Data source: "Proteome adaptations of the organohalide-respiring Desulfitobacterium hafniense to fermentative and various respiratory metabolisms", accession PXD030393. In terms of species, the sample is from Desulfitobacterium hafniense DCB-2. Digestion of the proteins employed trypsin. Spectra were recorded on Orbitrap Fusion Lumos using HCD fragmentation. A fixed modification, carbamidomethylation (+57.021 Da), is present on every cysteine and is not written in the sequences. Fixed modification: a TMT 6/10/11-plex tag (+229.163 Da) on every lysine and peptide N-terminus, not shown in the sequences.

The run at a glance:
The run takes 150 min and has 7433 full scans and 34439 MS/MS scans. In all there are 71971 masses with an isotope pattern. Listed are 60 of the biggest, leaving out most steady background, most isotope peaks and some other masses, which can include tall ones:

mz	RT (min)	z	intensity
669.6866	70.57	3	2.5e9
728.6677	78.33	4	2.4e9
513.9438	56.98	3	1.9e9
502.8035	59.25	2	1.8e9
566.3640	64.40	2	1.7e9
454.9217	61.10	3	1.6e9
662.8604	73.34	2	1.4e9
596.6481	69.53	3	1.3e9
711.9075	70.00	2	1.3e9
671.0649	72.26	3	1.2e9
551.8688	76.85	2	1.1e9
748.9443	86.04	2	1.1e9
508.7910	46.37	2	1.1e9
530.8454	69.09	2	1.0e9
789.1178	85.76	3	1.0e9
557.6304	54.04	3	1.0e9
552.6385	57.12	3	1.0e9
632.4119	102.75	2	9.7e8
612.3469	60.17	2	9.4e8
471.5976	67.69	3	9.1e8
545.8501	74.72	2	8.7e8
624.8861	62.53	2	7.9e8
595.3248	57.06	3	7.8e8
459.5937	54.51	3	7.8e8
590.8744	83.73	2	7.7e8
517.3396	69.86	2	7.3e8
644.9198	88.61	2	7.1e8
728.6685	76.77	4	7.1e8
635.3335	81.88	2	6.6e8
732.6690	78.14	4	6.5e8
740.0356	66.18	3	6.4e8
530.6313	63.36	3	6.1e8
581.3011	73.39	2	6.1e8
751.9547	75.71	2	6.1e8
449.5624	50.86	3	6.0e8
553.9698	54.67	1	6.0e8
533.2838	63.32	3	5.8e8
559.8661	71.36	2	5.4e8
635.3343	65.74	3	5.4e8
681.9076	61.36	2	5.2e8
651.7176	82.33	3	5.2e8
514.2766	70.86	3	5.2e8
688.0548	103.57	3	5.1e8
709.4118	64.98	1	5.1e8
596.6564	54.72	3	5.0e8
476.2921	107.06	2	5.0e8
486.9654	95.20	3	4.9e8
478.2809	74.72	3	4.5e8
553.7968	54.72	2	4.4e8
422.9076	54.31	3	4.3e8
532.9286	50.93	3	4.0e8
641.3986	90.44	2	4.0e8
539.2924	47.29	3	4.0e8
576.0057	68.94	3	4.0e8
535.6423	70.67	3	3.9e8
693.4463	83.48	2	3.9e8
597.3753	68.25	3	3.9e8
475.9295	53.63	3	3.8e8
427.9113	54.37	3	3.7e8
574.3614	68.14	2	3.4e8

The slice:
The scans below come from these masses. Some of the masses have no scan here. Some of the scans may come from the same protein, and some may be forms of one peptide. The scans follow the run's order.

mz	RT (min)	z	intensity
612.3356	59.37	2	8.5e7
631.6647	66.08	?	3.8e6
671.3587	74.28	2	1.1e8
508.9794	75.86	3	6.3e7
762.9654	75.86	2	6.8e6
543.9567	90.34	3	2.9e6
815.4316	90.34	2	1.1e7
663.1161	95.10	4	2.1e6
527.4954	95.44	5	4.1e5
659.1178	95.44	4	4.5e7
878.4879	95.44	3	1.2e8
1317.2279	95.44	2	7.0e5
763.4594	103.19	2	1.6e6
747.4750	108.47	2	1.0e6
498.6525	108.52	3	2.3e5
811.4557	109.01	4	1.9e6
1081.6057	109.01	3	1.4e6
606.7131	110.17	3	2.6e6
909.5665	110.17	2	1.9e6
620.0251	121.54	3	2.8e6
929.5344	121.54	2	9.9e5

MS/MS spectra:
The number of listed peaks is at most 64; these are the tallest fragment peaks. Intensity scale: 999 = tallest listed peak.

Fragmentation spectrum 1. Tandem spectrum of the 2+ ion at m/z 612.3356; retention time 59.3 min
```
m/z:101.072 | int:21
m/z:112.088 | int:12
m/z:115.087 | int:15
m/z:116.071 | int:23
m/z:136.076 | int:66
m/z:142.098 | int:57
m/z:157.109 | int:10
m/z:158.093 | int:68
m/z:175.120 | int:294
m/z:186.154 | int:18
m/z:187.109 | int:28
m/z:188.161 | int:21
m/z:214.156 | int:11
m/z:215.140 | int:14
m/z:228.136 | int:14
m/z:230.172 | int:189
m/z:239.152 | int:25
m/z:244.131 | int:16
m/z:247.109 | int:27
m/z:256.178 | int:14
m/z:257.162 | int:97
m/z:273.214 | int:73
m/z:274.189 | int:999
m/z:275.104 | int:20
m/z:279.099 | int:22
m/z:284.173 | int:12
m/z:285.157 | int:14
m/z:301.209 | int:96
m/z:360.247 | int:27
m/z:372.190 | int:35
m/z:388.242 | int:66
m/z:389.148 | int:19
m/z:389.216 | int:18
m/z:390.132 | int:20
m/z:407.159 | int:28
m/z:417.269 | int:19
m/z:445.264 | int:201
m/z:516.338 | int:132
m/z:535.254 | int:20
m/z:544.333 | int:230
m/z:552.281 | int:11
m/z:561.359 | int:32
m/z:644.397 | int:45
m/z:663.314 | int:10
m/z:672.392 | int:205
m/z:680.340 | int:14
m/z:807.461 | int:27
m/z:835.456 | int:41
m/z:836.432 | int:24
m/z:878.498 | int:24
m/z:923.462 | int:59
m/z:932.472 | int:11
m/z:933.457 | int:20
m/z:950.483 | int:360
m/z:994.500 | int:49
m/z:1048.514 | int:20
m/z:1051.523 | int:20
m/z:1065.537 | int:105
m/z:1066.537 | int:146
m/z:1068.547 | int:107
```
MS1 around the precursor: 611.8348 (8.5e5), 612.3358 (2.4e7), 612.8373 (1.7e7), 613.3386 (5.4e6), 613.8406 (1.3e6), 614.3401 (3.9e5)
Peptide: ASGVQYDVR (almost certain, 99%)
From: NADH-quinone oxidoreductase subunit D (nuoD, Q24UB8)
Matched peaks: 101.072 -> Q immonium | 112.088 -> R-NH3 immonium | 136.076 -> Y immonium | 157.109 -> y1-H2O | 158.093 -> y1-NH3 | 175.120 -> y1 | 228.136 -> int VQ | 230.172 -> tag ion | 244.131 -> int SGV | 256.178 -> y2-H2O | 257.162 -> y2-NH3 | 273.214 -> a1 | 274.189 -> y2 | 279.099 -> int YD | 285.157 -> int GVQ | 301.209 -> b1 | 360.247 -> a2 | 372.190 -> y3-NH3 | 388.242 -> b2 | 389.216 -> y3 | 407.159 -> int QYD | 417.269 -> a3 | 445.264 -> b3 | 516.338 -> a4 | 535.254 -> y4-NH3 | 544.333 -> b4 | 552.281 -> y4 | 644.397 -> a5 | 663.314 -> y5-NH3 | 672.392 -> b5 | 680.340 -> y5 | 807.461 -> a6 | 835.456 -> b6 | 836.432 -> y7 | 923.462 -> y8 | 932.472 -> b7-H2O | 933.457 -> b7-NH3 | 950.483 -> b7

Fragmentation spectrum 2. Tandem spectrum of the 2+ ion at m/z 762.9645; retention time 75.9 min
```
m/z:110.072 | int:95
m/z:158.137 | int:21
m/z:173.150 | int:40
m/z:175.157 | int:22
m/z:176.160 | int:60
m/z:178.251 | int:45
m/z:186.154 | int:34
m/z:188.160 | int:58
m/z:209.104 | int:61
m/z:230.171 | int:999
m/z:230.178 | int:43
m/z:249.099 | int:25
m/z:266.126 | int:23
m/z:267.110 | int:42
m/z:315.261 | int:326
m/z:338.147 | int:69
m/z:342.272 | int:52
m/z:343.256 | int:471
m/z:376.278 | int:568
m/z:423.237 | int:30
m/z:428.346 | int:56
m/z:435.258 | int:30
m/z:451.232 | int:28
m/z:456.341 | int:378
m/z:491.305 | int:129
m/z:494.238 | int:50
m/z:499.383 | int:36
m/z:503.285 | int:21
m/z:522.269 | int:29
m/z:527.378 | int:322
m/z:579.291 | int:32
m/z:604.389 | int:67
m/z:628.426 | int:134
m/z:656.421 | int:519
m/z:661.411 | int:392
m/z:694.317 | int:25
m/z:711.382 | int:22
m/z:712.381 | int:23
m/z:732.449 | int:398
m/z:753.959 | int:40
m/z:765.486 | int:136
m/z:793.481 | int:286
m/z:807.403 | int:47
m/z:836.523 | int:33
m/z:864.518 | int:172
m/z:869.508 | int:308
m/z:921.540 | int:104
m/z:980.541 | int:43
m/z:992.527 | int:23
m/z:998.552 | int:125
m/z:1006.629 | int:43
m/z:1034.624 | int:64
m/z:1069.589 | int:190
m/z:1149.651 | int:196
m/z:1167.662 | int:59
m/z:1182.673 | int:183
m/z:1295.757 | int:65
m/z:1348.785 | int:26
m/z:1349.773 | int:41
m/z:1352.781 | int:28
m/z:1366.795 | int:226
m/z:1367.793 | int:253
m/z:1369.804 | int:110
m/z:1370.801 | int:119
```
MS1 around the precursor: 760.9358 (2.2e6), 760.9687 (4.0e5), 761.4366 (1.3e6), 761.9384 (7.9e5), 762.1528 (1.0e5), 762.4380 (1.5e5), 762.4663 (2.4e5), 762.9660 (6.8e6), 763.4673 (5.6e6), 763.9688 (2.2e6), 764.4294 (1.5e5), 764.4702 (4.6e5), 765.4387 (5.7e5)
Peptide: ILAEHAGLDK (almost certain, 99%)
From: 3-isopropylmalate dehydratase large subunit (leuC, Q24XT4)
Matched peaks: 110.072 -> H immonium | 209.104 -> int HA | 230.171 -> tag ion | 249.099 -> int EH-H2O | 266.126 -> int HAG | 267.110 -> int EH | 315.261 -> a1 | 338.147 -> int AEH | 343.256 -> b1 | 376.278 -> y1 | 428.346 -> a2 | 435.258 -> y6 2+ | 451.232 -> int LAEH | 456.341 -> b2 | 491.305 -> y2 | 499.383 -> a3 | 527.378 -> b3 | 604.389 -> y3 | 628.426 -> a4 | 656.421 -> b4 | 661.411 -> y4 | 732.449 -> y5 | 753.959 -> prec-H2O 2+ | 765.486 -> a5 | 793.481 -> b5 | 836.523 -> a6 | 864.518 -> b6 | 869.508 -> y6 | 921.540 -> b7 | 980.541 -> y7-H2O | 998.552 -> y7 | 1006.629 -> a8 | 1034.624 -> b8 | 1069.589 -> y8 | 1149.651 -> b9 | 1182.673 -> y9

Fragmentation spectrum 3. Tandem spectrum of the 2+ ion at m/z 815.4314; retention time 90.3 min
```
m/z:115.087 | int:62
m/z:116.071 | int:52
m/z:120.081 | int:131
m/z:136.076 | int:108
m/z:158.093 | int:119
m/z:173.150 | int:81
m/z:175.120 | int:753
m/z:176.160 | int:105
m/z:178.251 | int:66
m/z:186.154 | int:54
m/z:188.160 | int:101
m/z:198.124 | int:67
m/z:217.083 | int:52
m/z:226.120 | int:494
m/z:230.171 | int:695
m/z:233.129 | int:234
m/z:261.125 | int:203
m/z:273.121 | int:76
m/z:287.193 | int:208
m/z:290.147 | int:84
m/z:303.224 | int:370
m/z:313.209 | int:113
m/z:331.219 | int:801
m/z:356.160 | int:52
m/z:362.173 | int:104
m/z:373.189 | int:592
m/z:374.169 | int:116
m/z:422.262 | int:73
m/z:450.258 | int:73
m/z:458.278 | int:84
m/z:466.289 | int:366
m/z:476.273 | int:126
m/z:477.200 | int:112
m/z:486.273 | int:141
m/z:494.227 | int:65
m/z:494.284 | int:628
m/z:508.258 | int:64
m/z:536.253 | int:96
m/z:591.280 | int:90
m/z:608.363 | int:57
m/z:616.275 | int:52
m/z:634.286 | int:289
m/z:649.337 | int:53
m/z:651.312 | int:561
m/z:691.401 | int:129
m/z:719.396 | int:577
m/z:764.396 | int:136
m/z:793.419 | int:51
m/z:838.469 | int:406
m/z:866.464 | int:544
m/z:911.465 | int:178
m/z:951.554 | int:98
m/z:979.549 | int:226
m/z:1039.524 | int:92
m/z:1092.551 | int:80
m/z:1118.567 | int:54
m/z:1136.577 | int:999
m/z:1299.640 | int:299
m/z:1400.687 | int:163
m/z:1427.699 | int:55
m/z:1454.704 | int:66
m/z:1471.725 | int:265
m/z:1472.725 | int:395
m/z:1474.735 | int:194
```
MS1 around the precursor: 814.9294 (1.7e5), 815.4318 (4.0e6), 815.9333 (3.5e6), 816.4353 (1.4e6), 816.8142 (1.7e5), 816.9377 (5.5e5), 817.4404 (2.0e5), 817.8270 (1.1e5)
Peptide: TYPQFIPYTDR (almost certain, 99%)
From: NADH-quinone oxidoreductase subunit D (nuoD, Q24UB8)
Matched peaks: 120.081 -> F immonium | 136.076 -> Y immonium | 158.093 -> y1-NH3 | 175.120 -> y1 | 198.124 -> int PQ-CO | 217.083 -> int TD | 226.120 -> int PQ | 230.171 -> tag ion | 233.129 -> int YP-CO | 261.125 -> int YP | 273.121 -> y2-NH3 | 290.147 -> y2 | 303.224 -> a1 | 331.219 -> b1 | 362.173 -> int PYT | 373.189 -> y3-H2O | 374.169 -> y3-NH3 | 466.289 -> a2 | 476.273 -> b2-H2O | 477.200 -> int PYTD | 486.273 -> int PQFI | 494.284 -> b2 | 536.253 -> y4-H2O | 634.286 -> y5-NH3 | 651.312 -> y5 | 691.401 -> a4 | 719.396 -> b4 | 764.396 -> y6 | 838.469 -> a5 | 866.464 -> b5 | 911.465 -> y7 | 951.554 -> a6 | 979.549 -> b6 | 1039.524 -> y8 | 1118.567 -> y9-H2O | 1136.577 -> y9 | 1299.640 -> y10

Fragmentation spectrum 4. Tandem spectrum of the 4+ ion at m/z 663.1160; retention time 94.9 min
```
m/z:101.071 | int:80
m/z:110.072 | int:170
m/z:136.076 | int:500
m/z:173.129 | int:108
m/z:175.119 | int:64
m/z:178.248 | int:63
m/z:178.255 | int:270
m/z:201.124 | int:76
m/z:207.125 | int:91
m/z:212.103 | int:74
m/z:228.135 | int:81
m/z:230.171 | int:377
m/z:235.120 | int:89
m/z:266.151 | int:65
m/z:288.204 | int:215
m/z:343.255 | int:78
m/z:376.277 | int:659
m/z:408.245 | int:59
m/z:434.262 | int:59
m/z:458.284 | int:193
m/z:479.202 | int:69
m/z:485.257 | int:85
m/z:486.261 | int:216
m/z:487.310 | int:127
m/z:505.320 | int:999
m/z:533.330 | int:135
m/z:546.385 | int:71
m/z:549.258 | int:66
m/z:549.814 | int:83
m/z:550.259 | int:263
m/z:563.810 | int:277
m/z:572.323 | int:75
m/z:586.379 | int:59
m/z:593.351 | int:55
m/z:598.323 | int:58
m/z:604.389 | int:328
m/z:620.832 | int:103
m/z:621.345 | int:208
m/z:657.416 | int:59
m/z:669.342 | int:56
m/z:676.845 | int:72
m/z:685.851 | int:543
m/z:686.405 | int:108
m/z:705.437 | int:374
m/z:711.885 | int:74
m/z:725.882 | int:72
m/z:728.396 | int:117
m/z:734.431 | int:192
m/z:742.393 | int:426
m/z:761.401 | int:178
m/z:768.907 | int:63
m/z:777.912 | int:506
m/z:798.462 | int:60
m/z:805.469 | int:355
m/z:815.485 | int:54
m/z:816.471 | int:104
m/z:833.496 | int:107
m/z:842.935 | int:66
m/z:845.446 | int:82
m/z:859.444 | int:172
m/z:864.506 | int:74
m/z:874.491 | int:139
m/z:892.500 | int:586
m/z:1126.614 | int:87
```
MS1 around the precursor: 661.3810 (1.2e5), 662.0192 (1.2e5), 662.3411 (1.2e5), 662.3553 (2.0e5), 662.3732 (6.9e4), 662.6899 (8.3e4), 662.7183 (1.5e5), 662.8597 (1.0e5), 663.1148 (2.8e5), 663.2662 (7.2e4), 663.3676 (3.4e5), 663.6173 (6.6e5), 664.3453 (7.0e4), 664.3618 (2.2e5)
Peptide: none found

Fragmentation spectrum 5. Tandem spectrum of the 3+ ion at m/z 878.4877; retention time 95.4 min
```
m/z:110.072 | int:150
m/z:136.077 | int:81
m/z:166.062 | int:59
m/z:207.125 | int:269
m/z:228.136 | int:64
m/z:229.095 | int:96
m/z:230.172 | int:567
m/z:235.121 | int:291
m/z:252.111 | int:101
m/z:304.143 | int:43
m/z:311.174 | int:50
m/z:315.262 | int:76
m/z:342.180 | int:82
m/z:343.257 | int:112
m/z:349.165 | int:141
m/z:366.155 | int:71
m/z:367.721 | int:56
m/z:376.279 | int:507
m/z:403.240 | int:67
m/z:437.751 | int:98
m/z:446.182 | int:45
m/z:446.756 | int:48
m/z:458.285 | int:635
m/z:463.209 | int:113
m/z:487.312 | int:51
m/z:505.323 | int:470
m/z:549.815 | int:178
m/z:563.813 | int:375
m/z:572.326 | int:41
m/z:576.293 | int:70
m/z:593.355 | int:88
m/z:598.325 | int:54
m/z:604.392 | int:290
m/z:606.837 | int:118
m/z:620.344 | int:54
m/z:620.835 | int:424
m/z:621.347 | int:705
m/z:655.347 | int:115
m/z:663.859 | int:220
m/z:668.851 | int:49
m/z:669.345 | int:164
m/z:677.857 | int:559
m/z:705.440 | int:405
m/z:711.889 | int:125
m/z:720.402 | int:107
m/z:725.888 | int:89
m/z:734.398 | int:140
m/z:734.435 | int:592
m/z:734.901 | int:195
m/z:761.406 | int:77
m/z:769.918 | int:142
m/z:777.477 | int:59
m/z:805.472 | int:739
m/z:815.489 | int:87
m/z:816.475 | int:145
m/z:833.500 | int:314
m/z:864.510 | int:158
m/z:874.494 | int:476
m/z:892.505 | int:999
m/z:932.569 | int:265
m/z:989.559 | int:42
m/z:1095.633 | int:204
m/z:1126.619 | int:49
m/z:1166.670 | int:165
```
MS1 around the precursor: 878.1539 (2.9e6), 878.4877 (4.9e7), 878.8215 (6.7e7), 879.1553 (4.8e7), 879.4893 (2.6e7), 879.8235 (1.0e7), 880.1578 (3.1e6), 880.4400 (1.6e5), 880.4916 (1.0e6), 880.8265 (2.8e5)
Peptide: LDYLASPHNNLAYVQTVEK (almost certain, 99%)
From: NADH-quinone oxidoreductase subunit D (nuoD, Q24UB8)
Matched peaks: 110.072 -> H immonium | 136.077 -> Y immonium | 207.125 -> int PH-CO | 228.136 -> int NL | 229.095 -> int NN | 230.172 -> tag ion | 235.121 -> int PH | 252.111 -> int HN | 315.262 -> a1 | 342.180 -> int NNL | 343.257 -> b1 | 349.165 -> int PHN | 366.155 -> int HNN | 376.279 -> y1 | 458.285 -> b2 | 463.209 -> int PHNN | 487.312 -> y2-H2O | 505.323 -> y2 | 563.813 -> b8 2+ | 576.293 -> int PHNNL | 593.355 -> a3 | 604.392 -> y3 | 620.835 -> b9 2+ | 621.347 -> b3 | 668.851 -> b10-H2O 2+ | 669.345 -> b10-NH3 2+ | 677.857 -> b10 2+ | 705.440 -> y4 | 725.888 -> b11-NH3 2+ | 734.398 -> b11 2+ | 734.435 -> b4 | 734.901 -> b11 2+ 13C | 761.406 -> b12-NH3 2+ | 769.918 -> b12 2+ | 777.477 -> a5 | 805.472 -> b5 | 815.489 -> y5-H2O | 816.475 -> y5-NH3 | 833.500 -> y5 | 864.510 -> a6 | 874.494 -> b6-H2O | 892.505 -> b6 | 932.569 -> y6 | 989.559 -> b7 | 1095.633 -> y7 | 1126.619 -> b8 | 1166.670 -> y8

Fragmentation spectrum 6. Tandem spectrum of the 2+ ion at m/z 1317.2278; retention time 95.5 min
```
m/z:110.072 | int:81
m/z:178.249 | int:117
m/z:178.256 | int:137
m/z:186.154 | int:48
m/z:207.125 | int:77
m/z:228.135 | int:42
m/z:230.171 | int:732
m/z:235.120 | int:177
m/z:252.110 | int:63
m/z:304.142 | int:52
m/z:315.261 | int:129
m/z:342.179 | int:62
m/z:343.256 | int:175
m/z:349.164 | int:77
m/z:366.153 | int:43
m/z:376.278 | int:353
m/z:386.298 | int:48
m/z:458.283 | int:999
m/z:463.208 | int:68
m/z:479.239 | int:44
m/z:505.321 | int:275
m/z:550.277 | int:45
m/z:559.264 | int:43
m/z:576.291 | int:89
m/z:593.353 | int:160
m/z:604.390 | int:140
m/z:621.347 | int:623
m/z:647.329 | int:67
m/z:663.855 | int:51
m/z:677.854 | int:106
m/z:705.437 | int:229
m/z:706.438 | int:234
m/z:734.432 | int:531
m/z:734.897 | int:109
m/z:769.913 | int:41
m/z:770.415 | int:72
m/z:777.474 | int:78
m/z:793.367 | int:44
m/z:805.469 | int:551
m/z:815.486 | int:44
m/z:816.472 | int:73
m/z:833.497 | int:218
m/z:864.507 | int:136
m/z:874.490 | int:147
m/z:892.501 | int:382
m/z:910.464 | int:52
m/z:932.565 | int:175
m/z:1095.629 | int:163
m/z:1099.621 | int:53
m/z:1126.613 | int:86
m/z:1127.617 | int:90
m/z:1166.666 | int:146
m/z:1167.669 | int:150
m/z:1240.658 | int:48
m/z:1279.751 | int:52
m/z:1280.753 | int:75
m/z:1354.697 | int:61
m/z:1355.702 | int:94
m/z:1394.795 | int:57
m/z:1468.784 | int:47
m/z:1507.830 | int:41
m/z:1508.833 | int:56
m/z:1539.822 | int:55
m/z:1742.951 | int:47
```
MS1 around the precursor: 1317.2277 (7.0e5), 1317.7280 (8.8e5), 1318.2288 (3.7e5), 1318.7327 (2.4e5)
The same neutral mass as scan 5, at another charge and at about the same time. The peaks in common include scan 5's y1, y2, y3, y4, y5, y6, y7 and y8.
Peptide: LDYLASPHNNLAYVQTVEK (almost certain, 99%)
From: NADH-quinone oxidoreductase subunit D (nuoD, Q24UB8)
Matched peaks: 110.072 -> H immonium | 207.125 -> int PH-CO | 228.135 -> int NL | 230.171 -> tag ion | 235.120 -> int PH | 252.110 -> int HN | 315.261 -> a1 | 342.179 -> int NNL | 343.256 -> b1 | 349.164 -> int PHN | 366.153 -> int HNN | 376.278 -> y1 | 458.283 -> b2 | 463.208 -> int PHNN | 479.239 -> int HNNL | 505.321 -> y2 | 576.291 -> int PHNNL | 593.353 -> a3 | 604.390 -> y3 | 621.347 -> b3 | 647.329 -> int PHNNLA | 677.854 -> b10 2+ | 705.437 -> y4 | 706.438 -> a4 | 734.432 -> b4 | 769.913 -> b12 2+ | 770.415 -> b12 2+ 13C | 777.474 -> a5 | 805.469 -> b5 | 815.486 -> y5-H2O | 816.472 -> y5-NH3 | 833.497 -> y5 | 864.507 -> a6 | 874.490 -> b6-H2O | 892.501 -> b6 | 932.565 -> y6 | 1095.629 -> y7 | 1126.613 -> b8 | 1127.617 -> b8 13C | 1166.666 -> y8 | 1167.669 -> y8 13C | 1240.658 -> b9 | 1279.751 -> y9 | 1280.753 -> y9 13C | 1354.697 -> b10 | 1355.702 -> b10 13C | 1507.830 -> y11 | 1508.833 -> y11 13C

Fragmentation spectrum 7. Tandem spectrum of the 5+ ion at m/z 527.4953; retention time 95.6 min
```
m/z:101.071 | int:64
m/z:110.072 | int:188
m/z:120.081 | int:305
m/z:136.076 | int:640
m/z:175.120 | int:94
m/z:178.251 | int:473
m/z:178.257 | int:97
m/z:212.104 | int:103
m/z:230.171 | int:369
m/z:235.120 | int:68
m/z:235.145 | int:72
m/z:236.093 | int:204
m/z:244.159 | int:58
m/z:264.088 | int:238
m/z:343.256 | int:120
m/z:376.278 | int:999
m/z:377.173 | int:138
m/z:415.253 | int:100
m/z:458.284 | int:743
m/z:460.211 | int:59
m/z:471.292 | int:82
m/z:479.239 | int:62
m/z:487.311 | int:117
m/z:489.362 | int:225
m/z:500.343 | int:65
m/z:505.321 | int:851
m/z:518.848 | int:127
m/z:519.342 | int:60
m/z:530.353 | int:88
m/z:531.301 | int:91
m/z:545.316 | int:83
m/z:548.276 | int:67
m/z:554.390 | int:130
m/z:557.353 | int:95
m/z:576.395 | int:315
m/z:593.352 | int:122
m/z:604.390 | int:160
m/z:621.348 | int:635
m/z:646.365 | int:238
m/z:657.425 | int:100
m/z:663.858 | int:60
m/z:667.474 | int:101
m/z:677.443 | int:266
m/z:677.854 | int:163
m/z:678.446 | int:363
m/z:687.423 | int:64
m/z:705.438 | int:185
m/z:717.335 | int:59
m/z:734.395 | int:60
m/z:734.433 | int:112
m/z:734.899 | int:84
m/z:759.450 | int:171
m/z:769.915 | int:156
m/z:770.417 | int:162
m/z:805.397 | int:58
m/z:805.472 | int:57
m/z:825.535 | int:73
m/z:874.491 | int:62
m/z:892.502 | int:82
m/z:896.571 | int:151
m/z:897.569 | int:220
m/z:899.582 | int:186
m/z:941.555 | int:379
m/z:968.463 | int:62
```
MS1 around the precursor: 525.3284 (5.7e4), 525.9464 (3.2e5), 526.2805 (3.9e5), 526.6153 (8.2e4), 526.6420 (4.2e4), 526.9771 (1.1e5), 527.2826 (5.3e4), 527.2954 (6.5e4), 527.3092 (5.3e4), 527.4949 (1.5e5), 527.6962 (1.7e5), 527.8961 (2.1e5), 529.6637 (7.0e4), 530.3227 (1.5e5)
The same neutral mass as scan 6, at another charge and at about the same time. The peaks in common include that scan's b5, b6, b10 2+, b12 2+, y1, y2, y3 and y4.
Peptide: LDYLASPHNNLAYVQTVEK (almost certain, 99%)
From: NADH-quinone oxidoreductase subunit D (nuoD, Q24UB8)
Matched peaks: 101.071 -> Q immonium | 110.072 -> H immonium | 136.076 -> Y immonium | 230.171 -> tag ion | 235.120 -> int PH | 244.159 -> y2-H2O 2+ | 343.256 -> b1 | 376.278 -> y1 | 458.284 -> b2 | 479.239 -> int HNNL | 487.311 -> y2-H2O | 505.321 -> y2 | 593.352 -> a3 | 604.390 -> y3 | 621.348 -> b3 | 677.854 -> b10 2+ | 687.423 -> y4-H2O | 705.438 -> y4 | 734.395 -> b11 2+ | 734.433 -> b4 | 734.899 -> b11 2+ 13C | 769.915 -> b12 2+ | 770.417 -> b12 2+ 13C | 805.472 -> b5 | 874.491 -> b6-H2O | 892.502 -> b6

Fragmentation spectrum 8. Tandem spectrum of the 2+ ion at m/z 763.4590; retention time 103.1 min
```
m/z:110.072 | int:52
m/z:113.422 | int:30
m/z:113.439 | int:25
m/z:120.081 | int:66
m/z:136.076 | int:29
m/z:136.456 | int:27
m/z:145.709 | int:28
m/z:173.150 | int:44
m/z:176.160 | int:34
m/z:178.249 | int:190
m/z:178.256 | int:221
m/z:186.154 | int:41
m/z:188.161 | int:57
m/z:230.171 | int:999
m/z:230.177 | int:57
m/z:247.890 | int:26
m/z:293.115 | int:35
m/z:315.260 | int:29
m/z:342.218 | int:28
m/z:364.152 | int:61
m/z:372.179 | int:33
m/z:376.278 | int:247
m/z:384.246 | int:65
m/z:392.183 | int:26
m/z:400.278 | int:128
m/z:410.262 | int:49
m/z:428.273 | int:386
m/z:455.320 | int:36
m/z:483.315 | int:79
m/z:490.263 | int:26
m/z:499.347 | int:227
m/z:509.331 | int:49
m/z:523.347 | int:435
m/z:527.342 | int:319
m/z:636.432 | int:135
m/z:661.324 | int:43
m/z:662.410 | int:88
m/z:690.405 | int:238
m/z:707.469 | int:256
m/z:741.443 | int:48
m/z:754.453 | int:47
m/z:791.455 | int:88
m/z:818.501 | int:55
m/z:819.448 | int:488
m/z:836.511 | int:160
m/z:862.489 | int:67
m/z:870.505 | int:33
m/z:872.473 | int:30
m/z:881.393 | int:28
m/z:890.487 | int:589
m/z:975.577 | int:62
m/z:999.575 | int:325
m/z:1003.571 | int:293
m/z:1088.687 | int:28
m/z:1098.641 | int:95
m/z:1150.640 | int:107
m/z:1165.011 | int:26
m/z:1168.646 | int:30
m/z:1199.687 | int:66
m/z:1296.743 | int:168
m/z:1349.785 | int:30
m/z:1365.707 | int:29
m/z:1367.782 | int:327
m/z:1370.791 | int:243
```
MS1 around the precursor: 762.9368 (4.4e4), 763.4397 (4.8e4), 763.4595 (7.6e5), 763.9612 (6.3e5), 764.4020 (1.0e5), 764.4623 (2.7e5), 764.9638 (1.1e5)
Peptide: PTVYEAIFK (almost certain, 99%)
From: L-lactate permease (Dhaf_3406, B8FPJ2)
Matched peaks: 120.081 -> F immonium | 136.076 -> Y immonium | 230.171 -> tag ion | 293.115 -> int YE | 364.152 -> int YEA | 376.278 -> y1 | 392.183 -> int VYE | 400.278 -> a2 | 410.262 -> b2-H2O | 428.273 -> b2 | 499.347 -> a3 | 509.331 -> b3-H2O | 523.347 -> y2 | 527.342 -> b3 | 636.432 -> y3 | 662.410 -> a4 | 690.405 -> b4 | 707.469 -> y4 | 754.453 -> prec-H2O 2+ | 791.455 -> a5 | 818.501 -> y5-H2O | 819.448 -> b5 | 836.511 -> y5 | 862.489 -> a6 | 872.473 -> b6-H2O | 890.487 -> b6 | 975.577 -> a7 | 999.575 -> y6 | 1003.571 -> b7 | 1098.641 -> y7 | 1150.640 -> b8 | 1199.687 -> y8

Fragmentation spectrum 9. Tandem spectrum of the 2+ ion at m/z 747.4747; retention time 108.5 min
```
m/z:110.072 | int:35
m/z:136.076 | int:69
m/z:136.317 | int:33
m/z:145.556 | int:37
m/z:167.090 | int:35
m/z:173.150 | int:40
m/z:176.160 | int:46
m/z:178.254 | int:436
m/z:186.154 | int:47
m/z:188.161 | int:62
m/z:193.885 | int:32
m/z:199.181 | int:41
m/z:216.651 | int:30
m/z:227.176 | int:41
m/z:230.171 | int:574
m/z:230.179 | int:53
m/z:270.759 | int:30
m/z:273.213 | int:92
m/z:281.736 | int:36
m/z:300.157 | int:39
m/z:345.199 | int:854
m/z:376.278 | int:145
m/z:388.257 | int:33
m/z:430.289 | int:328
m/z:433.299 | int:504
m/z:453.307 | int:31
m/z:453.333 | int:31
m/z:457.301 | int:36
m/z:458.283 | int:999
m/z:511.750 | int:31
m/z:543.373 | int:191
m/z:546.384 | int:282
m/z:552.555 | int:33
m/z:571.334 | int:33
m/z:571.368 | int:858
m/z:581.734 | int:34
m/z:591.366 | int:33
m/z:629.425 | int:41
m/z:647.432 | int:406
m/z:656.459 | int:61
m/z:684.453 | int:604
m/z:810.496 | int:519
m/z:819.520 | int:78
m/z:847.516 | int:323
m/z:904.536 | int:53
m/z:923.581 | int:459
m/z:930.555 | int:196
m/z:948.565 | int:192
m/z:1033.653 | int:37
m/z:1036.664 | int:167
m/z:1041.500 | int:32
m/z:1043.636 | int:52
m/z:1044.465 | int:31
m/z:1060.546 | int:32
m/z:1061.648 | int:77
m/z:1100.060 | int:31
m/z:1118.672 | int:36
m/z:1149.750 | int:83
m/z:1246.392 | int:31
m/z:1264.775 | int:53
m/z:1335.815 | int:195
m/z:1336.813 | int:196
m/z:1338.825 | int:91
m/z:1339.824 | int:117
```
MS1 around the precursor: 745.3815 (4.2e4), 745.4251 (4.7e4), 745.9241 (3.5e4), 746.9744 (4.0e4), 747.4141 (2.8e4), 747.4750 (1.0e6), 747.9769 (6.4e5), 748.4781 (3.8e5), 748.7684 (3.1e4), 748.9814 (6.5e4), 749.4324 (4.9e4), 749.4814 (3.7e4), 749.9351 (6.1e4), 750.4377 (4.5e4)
Peptide: DLILYTIGK (almost certain, 99%)
From: 3-isopropylmalate dehydratase large subunit (leuC, Q24XT4)
Matched peaks: 136.076 -> Y immonium | 199.181 -> int LI-CO | 227.176 -> int LI | 230.171 -> tag ion | 345.199 -> b1 | 376.278 -> y1 | 430.289 -> a2 | 433.299 -> y2 | 458.283 -> b2 | 543.373 -> a3 | 546.384 -> y3 | 571.368 -> b3 | 629.425 -> y4-H2O | 647.432 -> y4 | 656.459 -> a4 | 684.453 -> b4 | 810.496 -> y5 | 819.520 -> a5 | 847.516 -> b5 | 923.581 -> y6 | 930.555 -> b6-H2O | 948.565 -> b6 | 1033.653 -> a7 | 1036.664 -> y7 | 1043.636 -> b7-H2O | 1061.648 -> b7 | 1118.672 -> b8 | 1149.750 -> y8

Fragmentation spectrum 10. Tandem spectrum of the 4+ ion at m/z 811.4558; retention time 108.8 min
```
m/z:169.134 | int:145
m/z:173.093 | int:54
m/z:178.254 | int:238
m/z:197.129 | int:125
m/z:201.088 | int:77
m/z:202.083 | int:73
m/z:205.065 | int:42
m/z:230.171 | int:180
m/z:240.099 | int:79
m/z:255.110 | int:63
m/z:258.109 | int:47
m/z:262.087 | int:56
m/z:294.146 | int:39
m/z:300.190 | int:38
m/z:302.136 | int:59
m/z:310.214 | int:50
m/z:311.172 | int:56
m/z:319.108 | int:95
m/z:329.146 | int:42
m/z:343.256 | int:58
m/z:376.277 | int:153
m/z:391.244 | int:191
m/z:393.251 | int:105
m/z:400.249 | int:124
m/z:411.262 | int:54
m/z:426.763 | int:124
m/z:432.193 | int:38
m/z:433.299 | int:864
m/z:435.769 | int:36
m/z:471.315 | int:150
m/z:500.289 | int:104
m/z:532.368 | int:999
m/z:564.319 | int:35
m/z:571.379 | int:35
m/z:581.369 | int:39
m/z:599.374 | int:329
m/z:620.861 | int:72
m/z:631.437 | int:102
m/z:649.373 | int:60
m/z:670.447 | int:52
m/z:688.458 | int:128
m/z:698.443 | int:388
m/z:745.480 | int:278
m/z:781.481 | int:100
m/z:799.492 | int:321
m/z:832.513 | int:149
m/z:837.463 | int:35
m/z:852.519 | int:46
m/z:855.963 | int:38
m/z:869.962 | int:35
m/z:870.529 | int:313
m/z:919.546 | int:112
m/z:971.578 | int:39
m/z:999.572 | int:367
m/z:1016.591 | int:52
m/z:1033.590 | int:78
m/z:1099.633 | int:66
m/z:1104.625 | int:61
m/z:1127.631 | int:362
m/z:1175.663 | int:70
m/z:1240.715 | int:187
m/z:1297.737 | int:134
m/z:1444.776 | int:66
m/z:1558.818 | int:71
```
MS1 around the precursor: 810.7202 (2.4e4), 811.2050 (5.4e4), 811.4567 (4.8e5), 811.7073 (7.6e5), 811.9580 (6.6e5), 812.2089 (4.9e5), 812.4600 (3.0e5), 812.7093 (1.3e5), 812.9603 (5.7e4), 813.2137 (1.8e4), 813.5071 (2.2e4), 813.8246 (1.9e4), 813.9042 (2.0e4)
Peptide: LQQVTAEQLGM[+15.9949]NPVLTVAANSSGGVVGK (almost certain, 99%)
From: L-lactate permease (Dhaf_3406, B8FPJ2)
Matched peaks: 169.134 -> int PV-CO | 173.093 -> int TA | 197.129 -> int PV | 201.088 -> int AE | 202.083 -> int NS | 205.065 -> int GM[+15.9949] | 230.171 -> tag ion | 240.099 -> int EQ-H2O | 258.109 -> int EQ | 262.087 -> int M[+15.9949]N | 302.136 -> int TAE | 310.214 -> int PVL | 311.172 -> int NPV | 319.108 -> int GM[+15.9949]N | 329.146 -> int AEQ | 343.256 -> b1 | 376.277 -> y1 | 411.262 -> int PVLT | 432.193 -> int LGM[+15.9949]N | 433.299 -> y2 | 471.315 -> b2 | 532.368 -> y3 | 571.379 -> a3 | 581.369 -> b3-H2O | 599.374 -> b3 | 631.437 -> y4 | 670.447 -> a4 | 688.458 -> y5 | 698.443 -> b4 | 745.480 -> y6 | 781.481 -> b5-H2O | 799.492 -> b5 | 832.513 -> y7 | 852.519 -> b6-H2O | 870.529 -> b6 | 919.546 -> y8 | 971.578 -> a7 | 999.572 -> b7 | 1033.590 -> y9 | 1099.633 -> a8 | 1104.625 -> y10 | 1127.631 -> b8 | 1175.663 -> y11 | 1240.715 -> b9 | 1297.737 -> b10 | 1444.776 -> b11 | 1558.818 -> b12

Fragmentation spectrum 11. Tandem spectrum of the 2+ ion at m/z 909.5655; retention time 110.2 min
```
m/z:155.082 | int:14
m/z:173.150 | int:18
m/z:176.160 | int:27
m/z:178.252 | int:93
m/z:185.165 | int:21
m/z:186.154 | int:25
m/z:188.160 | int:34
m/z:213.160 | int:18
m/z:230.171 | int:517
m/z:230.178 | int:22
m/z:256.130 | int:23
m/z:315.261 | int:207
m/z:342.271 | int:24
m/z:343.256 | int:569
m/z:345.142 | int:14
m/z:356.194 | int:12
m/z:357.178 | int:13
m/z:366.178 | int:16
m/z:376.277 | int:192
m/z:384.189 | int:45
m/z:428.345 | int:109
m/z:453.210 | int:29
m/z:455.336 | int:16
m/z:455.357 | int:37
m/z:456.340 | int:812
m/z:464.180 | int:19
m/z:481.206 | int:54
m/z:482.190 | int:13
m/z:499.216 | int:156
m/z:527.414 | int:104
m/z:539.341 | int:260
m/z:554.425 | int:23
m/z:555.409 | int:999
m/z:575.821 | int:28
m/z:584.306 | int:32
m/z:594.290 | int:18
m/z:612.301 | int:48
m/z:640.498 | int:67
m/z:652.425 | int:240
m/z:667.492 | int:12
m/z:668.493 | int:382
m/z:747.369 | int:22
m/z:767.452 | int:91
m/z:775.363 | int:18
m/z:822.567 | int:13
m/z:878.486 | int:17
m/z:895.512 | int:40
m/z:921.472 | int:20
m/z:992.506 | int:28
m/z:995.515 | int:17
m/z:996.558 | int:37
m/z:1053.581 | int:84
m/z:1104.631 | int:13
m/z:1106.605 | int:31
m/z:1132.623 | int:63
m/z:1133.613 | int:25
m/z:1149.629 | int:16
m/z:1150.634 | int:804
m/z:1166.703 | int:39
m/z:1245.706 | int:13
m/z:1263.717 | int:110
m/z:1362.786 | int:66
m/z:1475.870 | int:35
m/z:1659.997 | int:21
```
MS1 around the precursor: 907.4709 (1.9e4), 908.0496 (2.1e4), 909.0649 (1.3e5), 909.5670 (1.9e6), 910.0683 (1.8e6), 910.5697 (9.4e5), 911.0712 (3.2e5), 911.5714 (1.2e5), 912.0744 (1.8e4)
Peptide: LIVIPGTQDIYK (almost certain, 99%)
From: 3-isopropylmalate dehydratase large subunit (leuC, Q24XT4)
Matched peaks: 155.082 -> int PG | 185.165 -> int IV-CO | 213.160 -> int IV | 230.171 -> tag ion | 256.130 -> int PGT | 315.261 -> a1 | 343.256 -> b1 | 345.142 -> int TQD | 357.178 -> int QDI | 376.277 -> y1 | 384.189 -> int PGTQ | 428.345 -> a2 | 456.340 -> b2 | 499.216 -> int PGTQD | 527.414 -> a3 | 539.341 -> y2 | 555.409 -> b3 | 575.821 -> y8 2+ | 612.301 -> int PGTQDI | 640.498 -> a4 | 652.425 -> y3 | 668.493 -> b4 | 767.452 -> y4 | 822.567 -> b6 | 878.486 -> y5-NH3 | 895.512 -> y5 | 996.558 -> y6 | 1053.581 -> y7 | 1132.623 -> y8-H2O | 1133.613 -> y8-NH3 | 1150.634 -> y8 | 1166.703 -> b9 | 1245.706 -> y9-H2O | 1263.717 -> y9 | 1362.786 -> y10 | 1475.870 -> y11

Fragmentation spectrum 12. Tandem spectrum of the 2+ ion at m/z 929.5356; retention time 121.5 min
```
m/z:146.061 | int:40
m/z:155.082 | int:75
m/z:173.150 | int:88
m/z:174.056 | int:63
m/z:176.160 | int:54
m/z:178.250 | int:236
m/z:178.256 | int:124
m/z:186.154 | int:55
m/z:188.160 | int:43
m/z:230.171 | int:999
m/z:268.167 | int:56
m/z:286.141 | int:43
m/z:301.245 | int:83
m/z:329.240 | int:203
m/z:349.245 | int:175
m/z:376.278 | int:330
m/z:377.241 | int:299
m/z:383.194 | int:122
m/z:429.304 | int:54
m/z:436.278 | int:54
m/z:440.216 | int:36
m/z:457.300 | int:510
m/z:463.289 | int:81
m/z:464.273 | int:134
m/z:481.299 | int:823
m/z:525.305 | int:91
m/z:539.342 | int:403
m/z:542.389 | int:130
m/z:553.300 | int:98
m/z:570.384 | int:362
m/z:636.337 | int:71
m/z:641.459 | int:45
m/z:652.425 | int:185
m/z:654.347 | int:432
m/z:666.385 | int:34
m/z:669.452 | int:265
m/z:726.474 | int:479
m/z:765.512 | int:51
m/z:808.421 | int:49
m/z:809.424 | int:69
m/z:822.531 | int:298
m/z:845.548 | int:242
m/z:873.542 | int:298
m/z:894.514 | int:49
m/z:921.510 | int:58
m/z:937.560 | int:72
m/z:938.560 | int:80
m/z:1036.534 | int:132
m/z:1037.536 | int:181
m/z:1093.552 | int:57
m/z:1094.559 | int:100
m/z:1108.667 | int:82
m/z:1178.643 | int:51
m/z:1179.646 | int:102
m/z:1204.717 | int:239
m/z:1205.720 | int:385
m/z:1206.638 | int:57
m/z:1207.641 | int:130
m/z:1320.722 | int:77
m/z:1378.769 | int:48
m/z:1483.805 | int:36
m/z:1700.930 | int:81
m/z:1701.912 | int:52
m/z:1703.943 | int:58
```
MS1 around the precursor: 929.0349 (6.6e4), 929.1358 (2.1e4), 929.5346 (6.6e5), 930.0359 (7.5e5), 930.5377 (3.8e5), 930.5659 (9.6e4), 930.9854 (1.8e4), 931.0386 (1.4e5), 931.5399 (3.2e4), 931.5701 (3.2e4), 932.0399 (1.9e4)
Peptide: FSW[+3.9949]PGLDGLIYK (highly likely, 90%)
From: L-lactate permease (Dhaf_3406, B8FPJ2)
Matched peaks: 230.171 -> tag ion | 268.167 -> int PGL | 286.141 -> int GLD | 349.245 -> a1 | 376.278 -> y1 | 377.241 -> b1 | 383.194 -> int PGLD | 436.278 -> a2 | 440.216 -> int PGLDG | 464.273 -> b2 | 539.342 -> y2 | 553.300 -> int PGLDGL | 636.337 -> b3-H2O | 652.425 -> y3 | 654.347 -> b3 | 765.512 -> y4 | 808.421 -> b5 | 822.531 -> y5 | 921.510 -> b6 | 937.560 -> y6 | 938.560 -> y6 13C | 1036.534 -> b7 | 1093.552 -> b8 | 1178.643 -> a9 | 1204.717 -> y9 | 1206.638 -> b9

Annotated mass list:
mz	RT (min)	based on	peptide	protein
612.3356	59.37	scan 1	ASGVQYDVR	nuoD
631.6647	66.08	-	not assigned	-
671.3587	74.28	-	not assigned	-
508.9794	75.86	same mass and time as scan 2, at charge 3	ILAEHAGLDK	leuC
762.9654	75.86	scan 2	ILAEHAGLDK	leuC
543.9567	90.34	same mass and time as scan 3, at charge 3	TYPQFIPYTDR	nuoD
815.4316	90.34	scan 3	TYPQFIPYTDR	nuoD
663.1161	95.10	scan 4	not assigned	-
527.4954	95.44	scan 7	LDYLASPHNNLAYVQTVEK	nuoD
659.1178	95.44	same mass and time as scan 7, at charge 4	LDYLASPHNNLAYVQTVEK	nuoD
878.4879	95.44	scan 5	LDYLASPHNNLAYVQTVEK	nuoD
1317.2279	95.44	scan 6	LDYLASPHNNLAYVQTVEK	nuoD
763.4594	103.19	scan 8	PTVYEAIFK	L-lactate permease (B8FPJ2)
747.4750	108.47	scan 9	DLILYTIGK	leuC
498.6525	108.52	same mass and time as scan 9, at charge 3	DLILYTIGK	leuC
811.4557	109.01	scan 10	LQQVTAEQLGM[+15.9949]NPVLTVAANSSGGVVGK	L-lactate permease (B8FPJ2)
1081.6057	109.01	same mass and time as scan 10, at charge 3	LQQVTAEQLGM[+15.9949]NPVLTVAANSSGGVVGK	L-lactate permease (B8FPJ2)
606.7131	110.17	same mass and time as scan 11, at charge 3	LIVIPGTQDIYK	leuC
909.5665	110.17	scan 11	LIVIPGTQDIYK	leuC
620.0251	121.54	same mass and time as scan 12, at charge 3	FSW[+3.9949]PGLDGLIYK	L-lactate permease (B8FPJ2)
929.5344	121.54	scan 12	FSW[+3.9949]PGLDGLIYK	L-lactate permease (B8FPJ2)

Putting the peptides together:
- Scans 1, 3, 5, 6 and 7: 3 peptides of NADH-quinone oxidoreductase subunit D (nuoD, Q24UB8). These scans cover residues 60-89 and 227-235 of its 370 residues.
- Scans 2, 9 and 11: 3 peptides of 3-isopropylmalate dehydratase large subunit (leuC, Q24XT4). These scans cover residues 9-18, 178-186 and 327-338 of its 421 residues.
- Scans 8, 10 and 12: 3 peptides of L-lactate permease (Dhaf_3406, B8FPJ2). These scans cover residues 332-343, 351-359 and 464-491 of its 554 residues.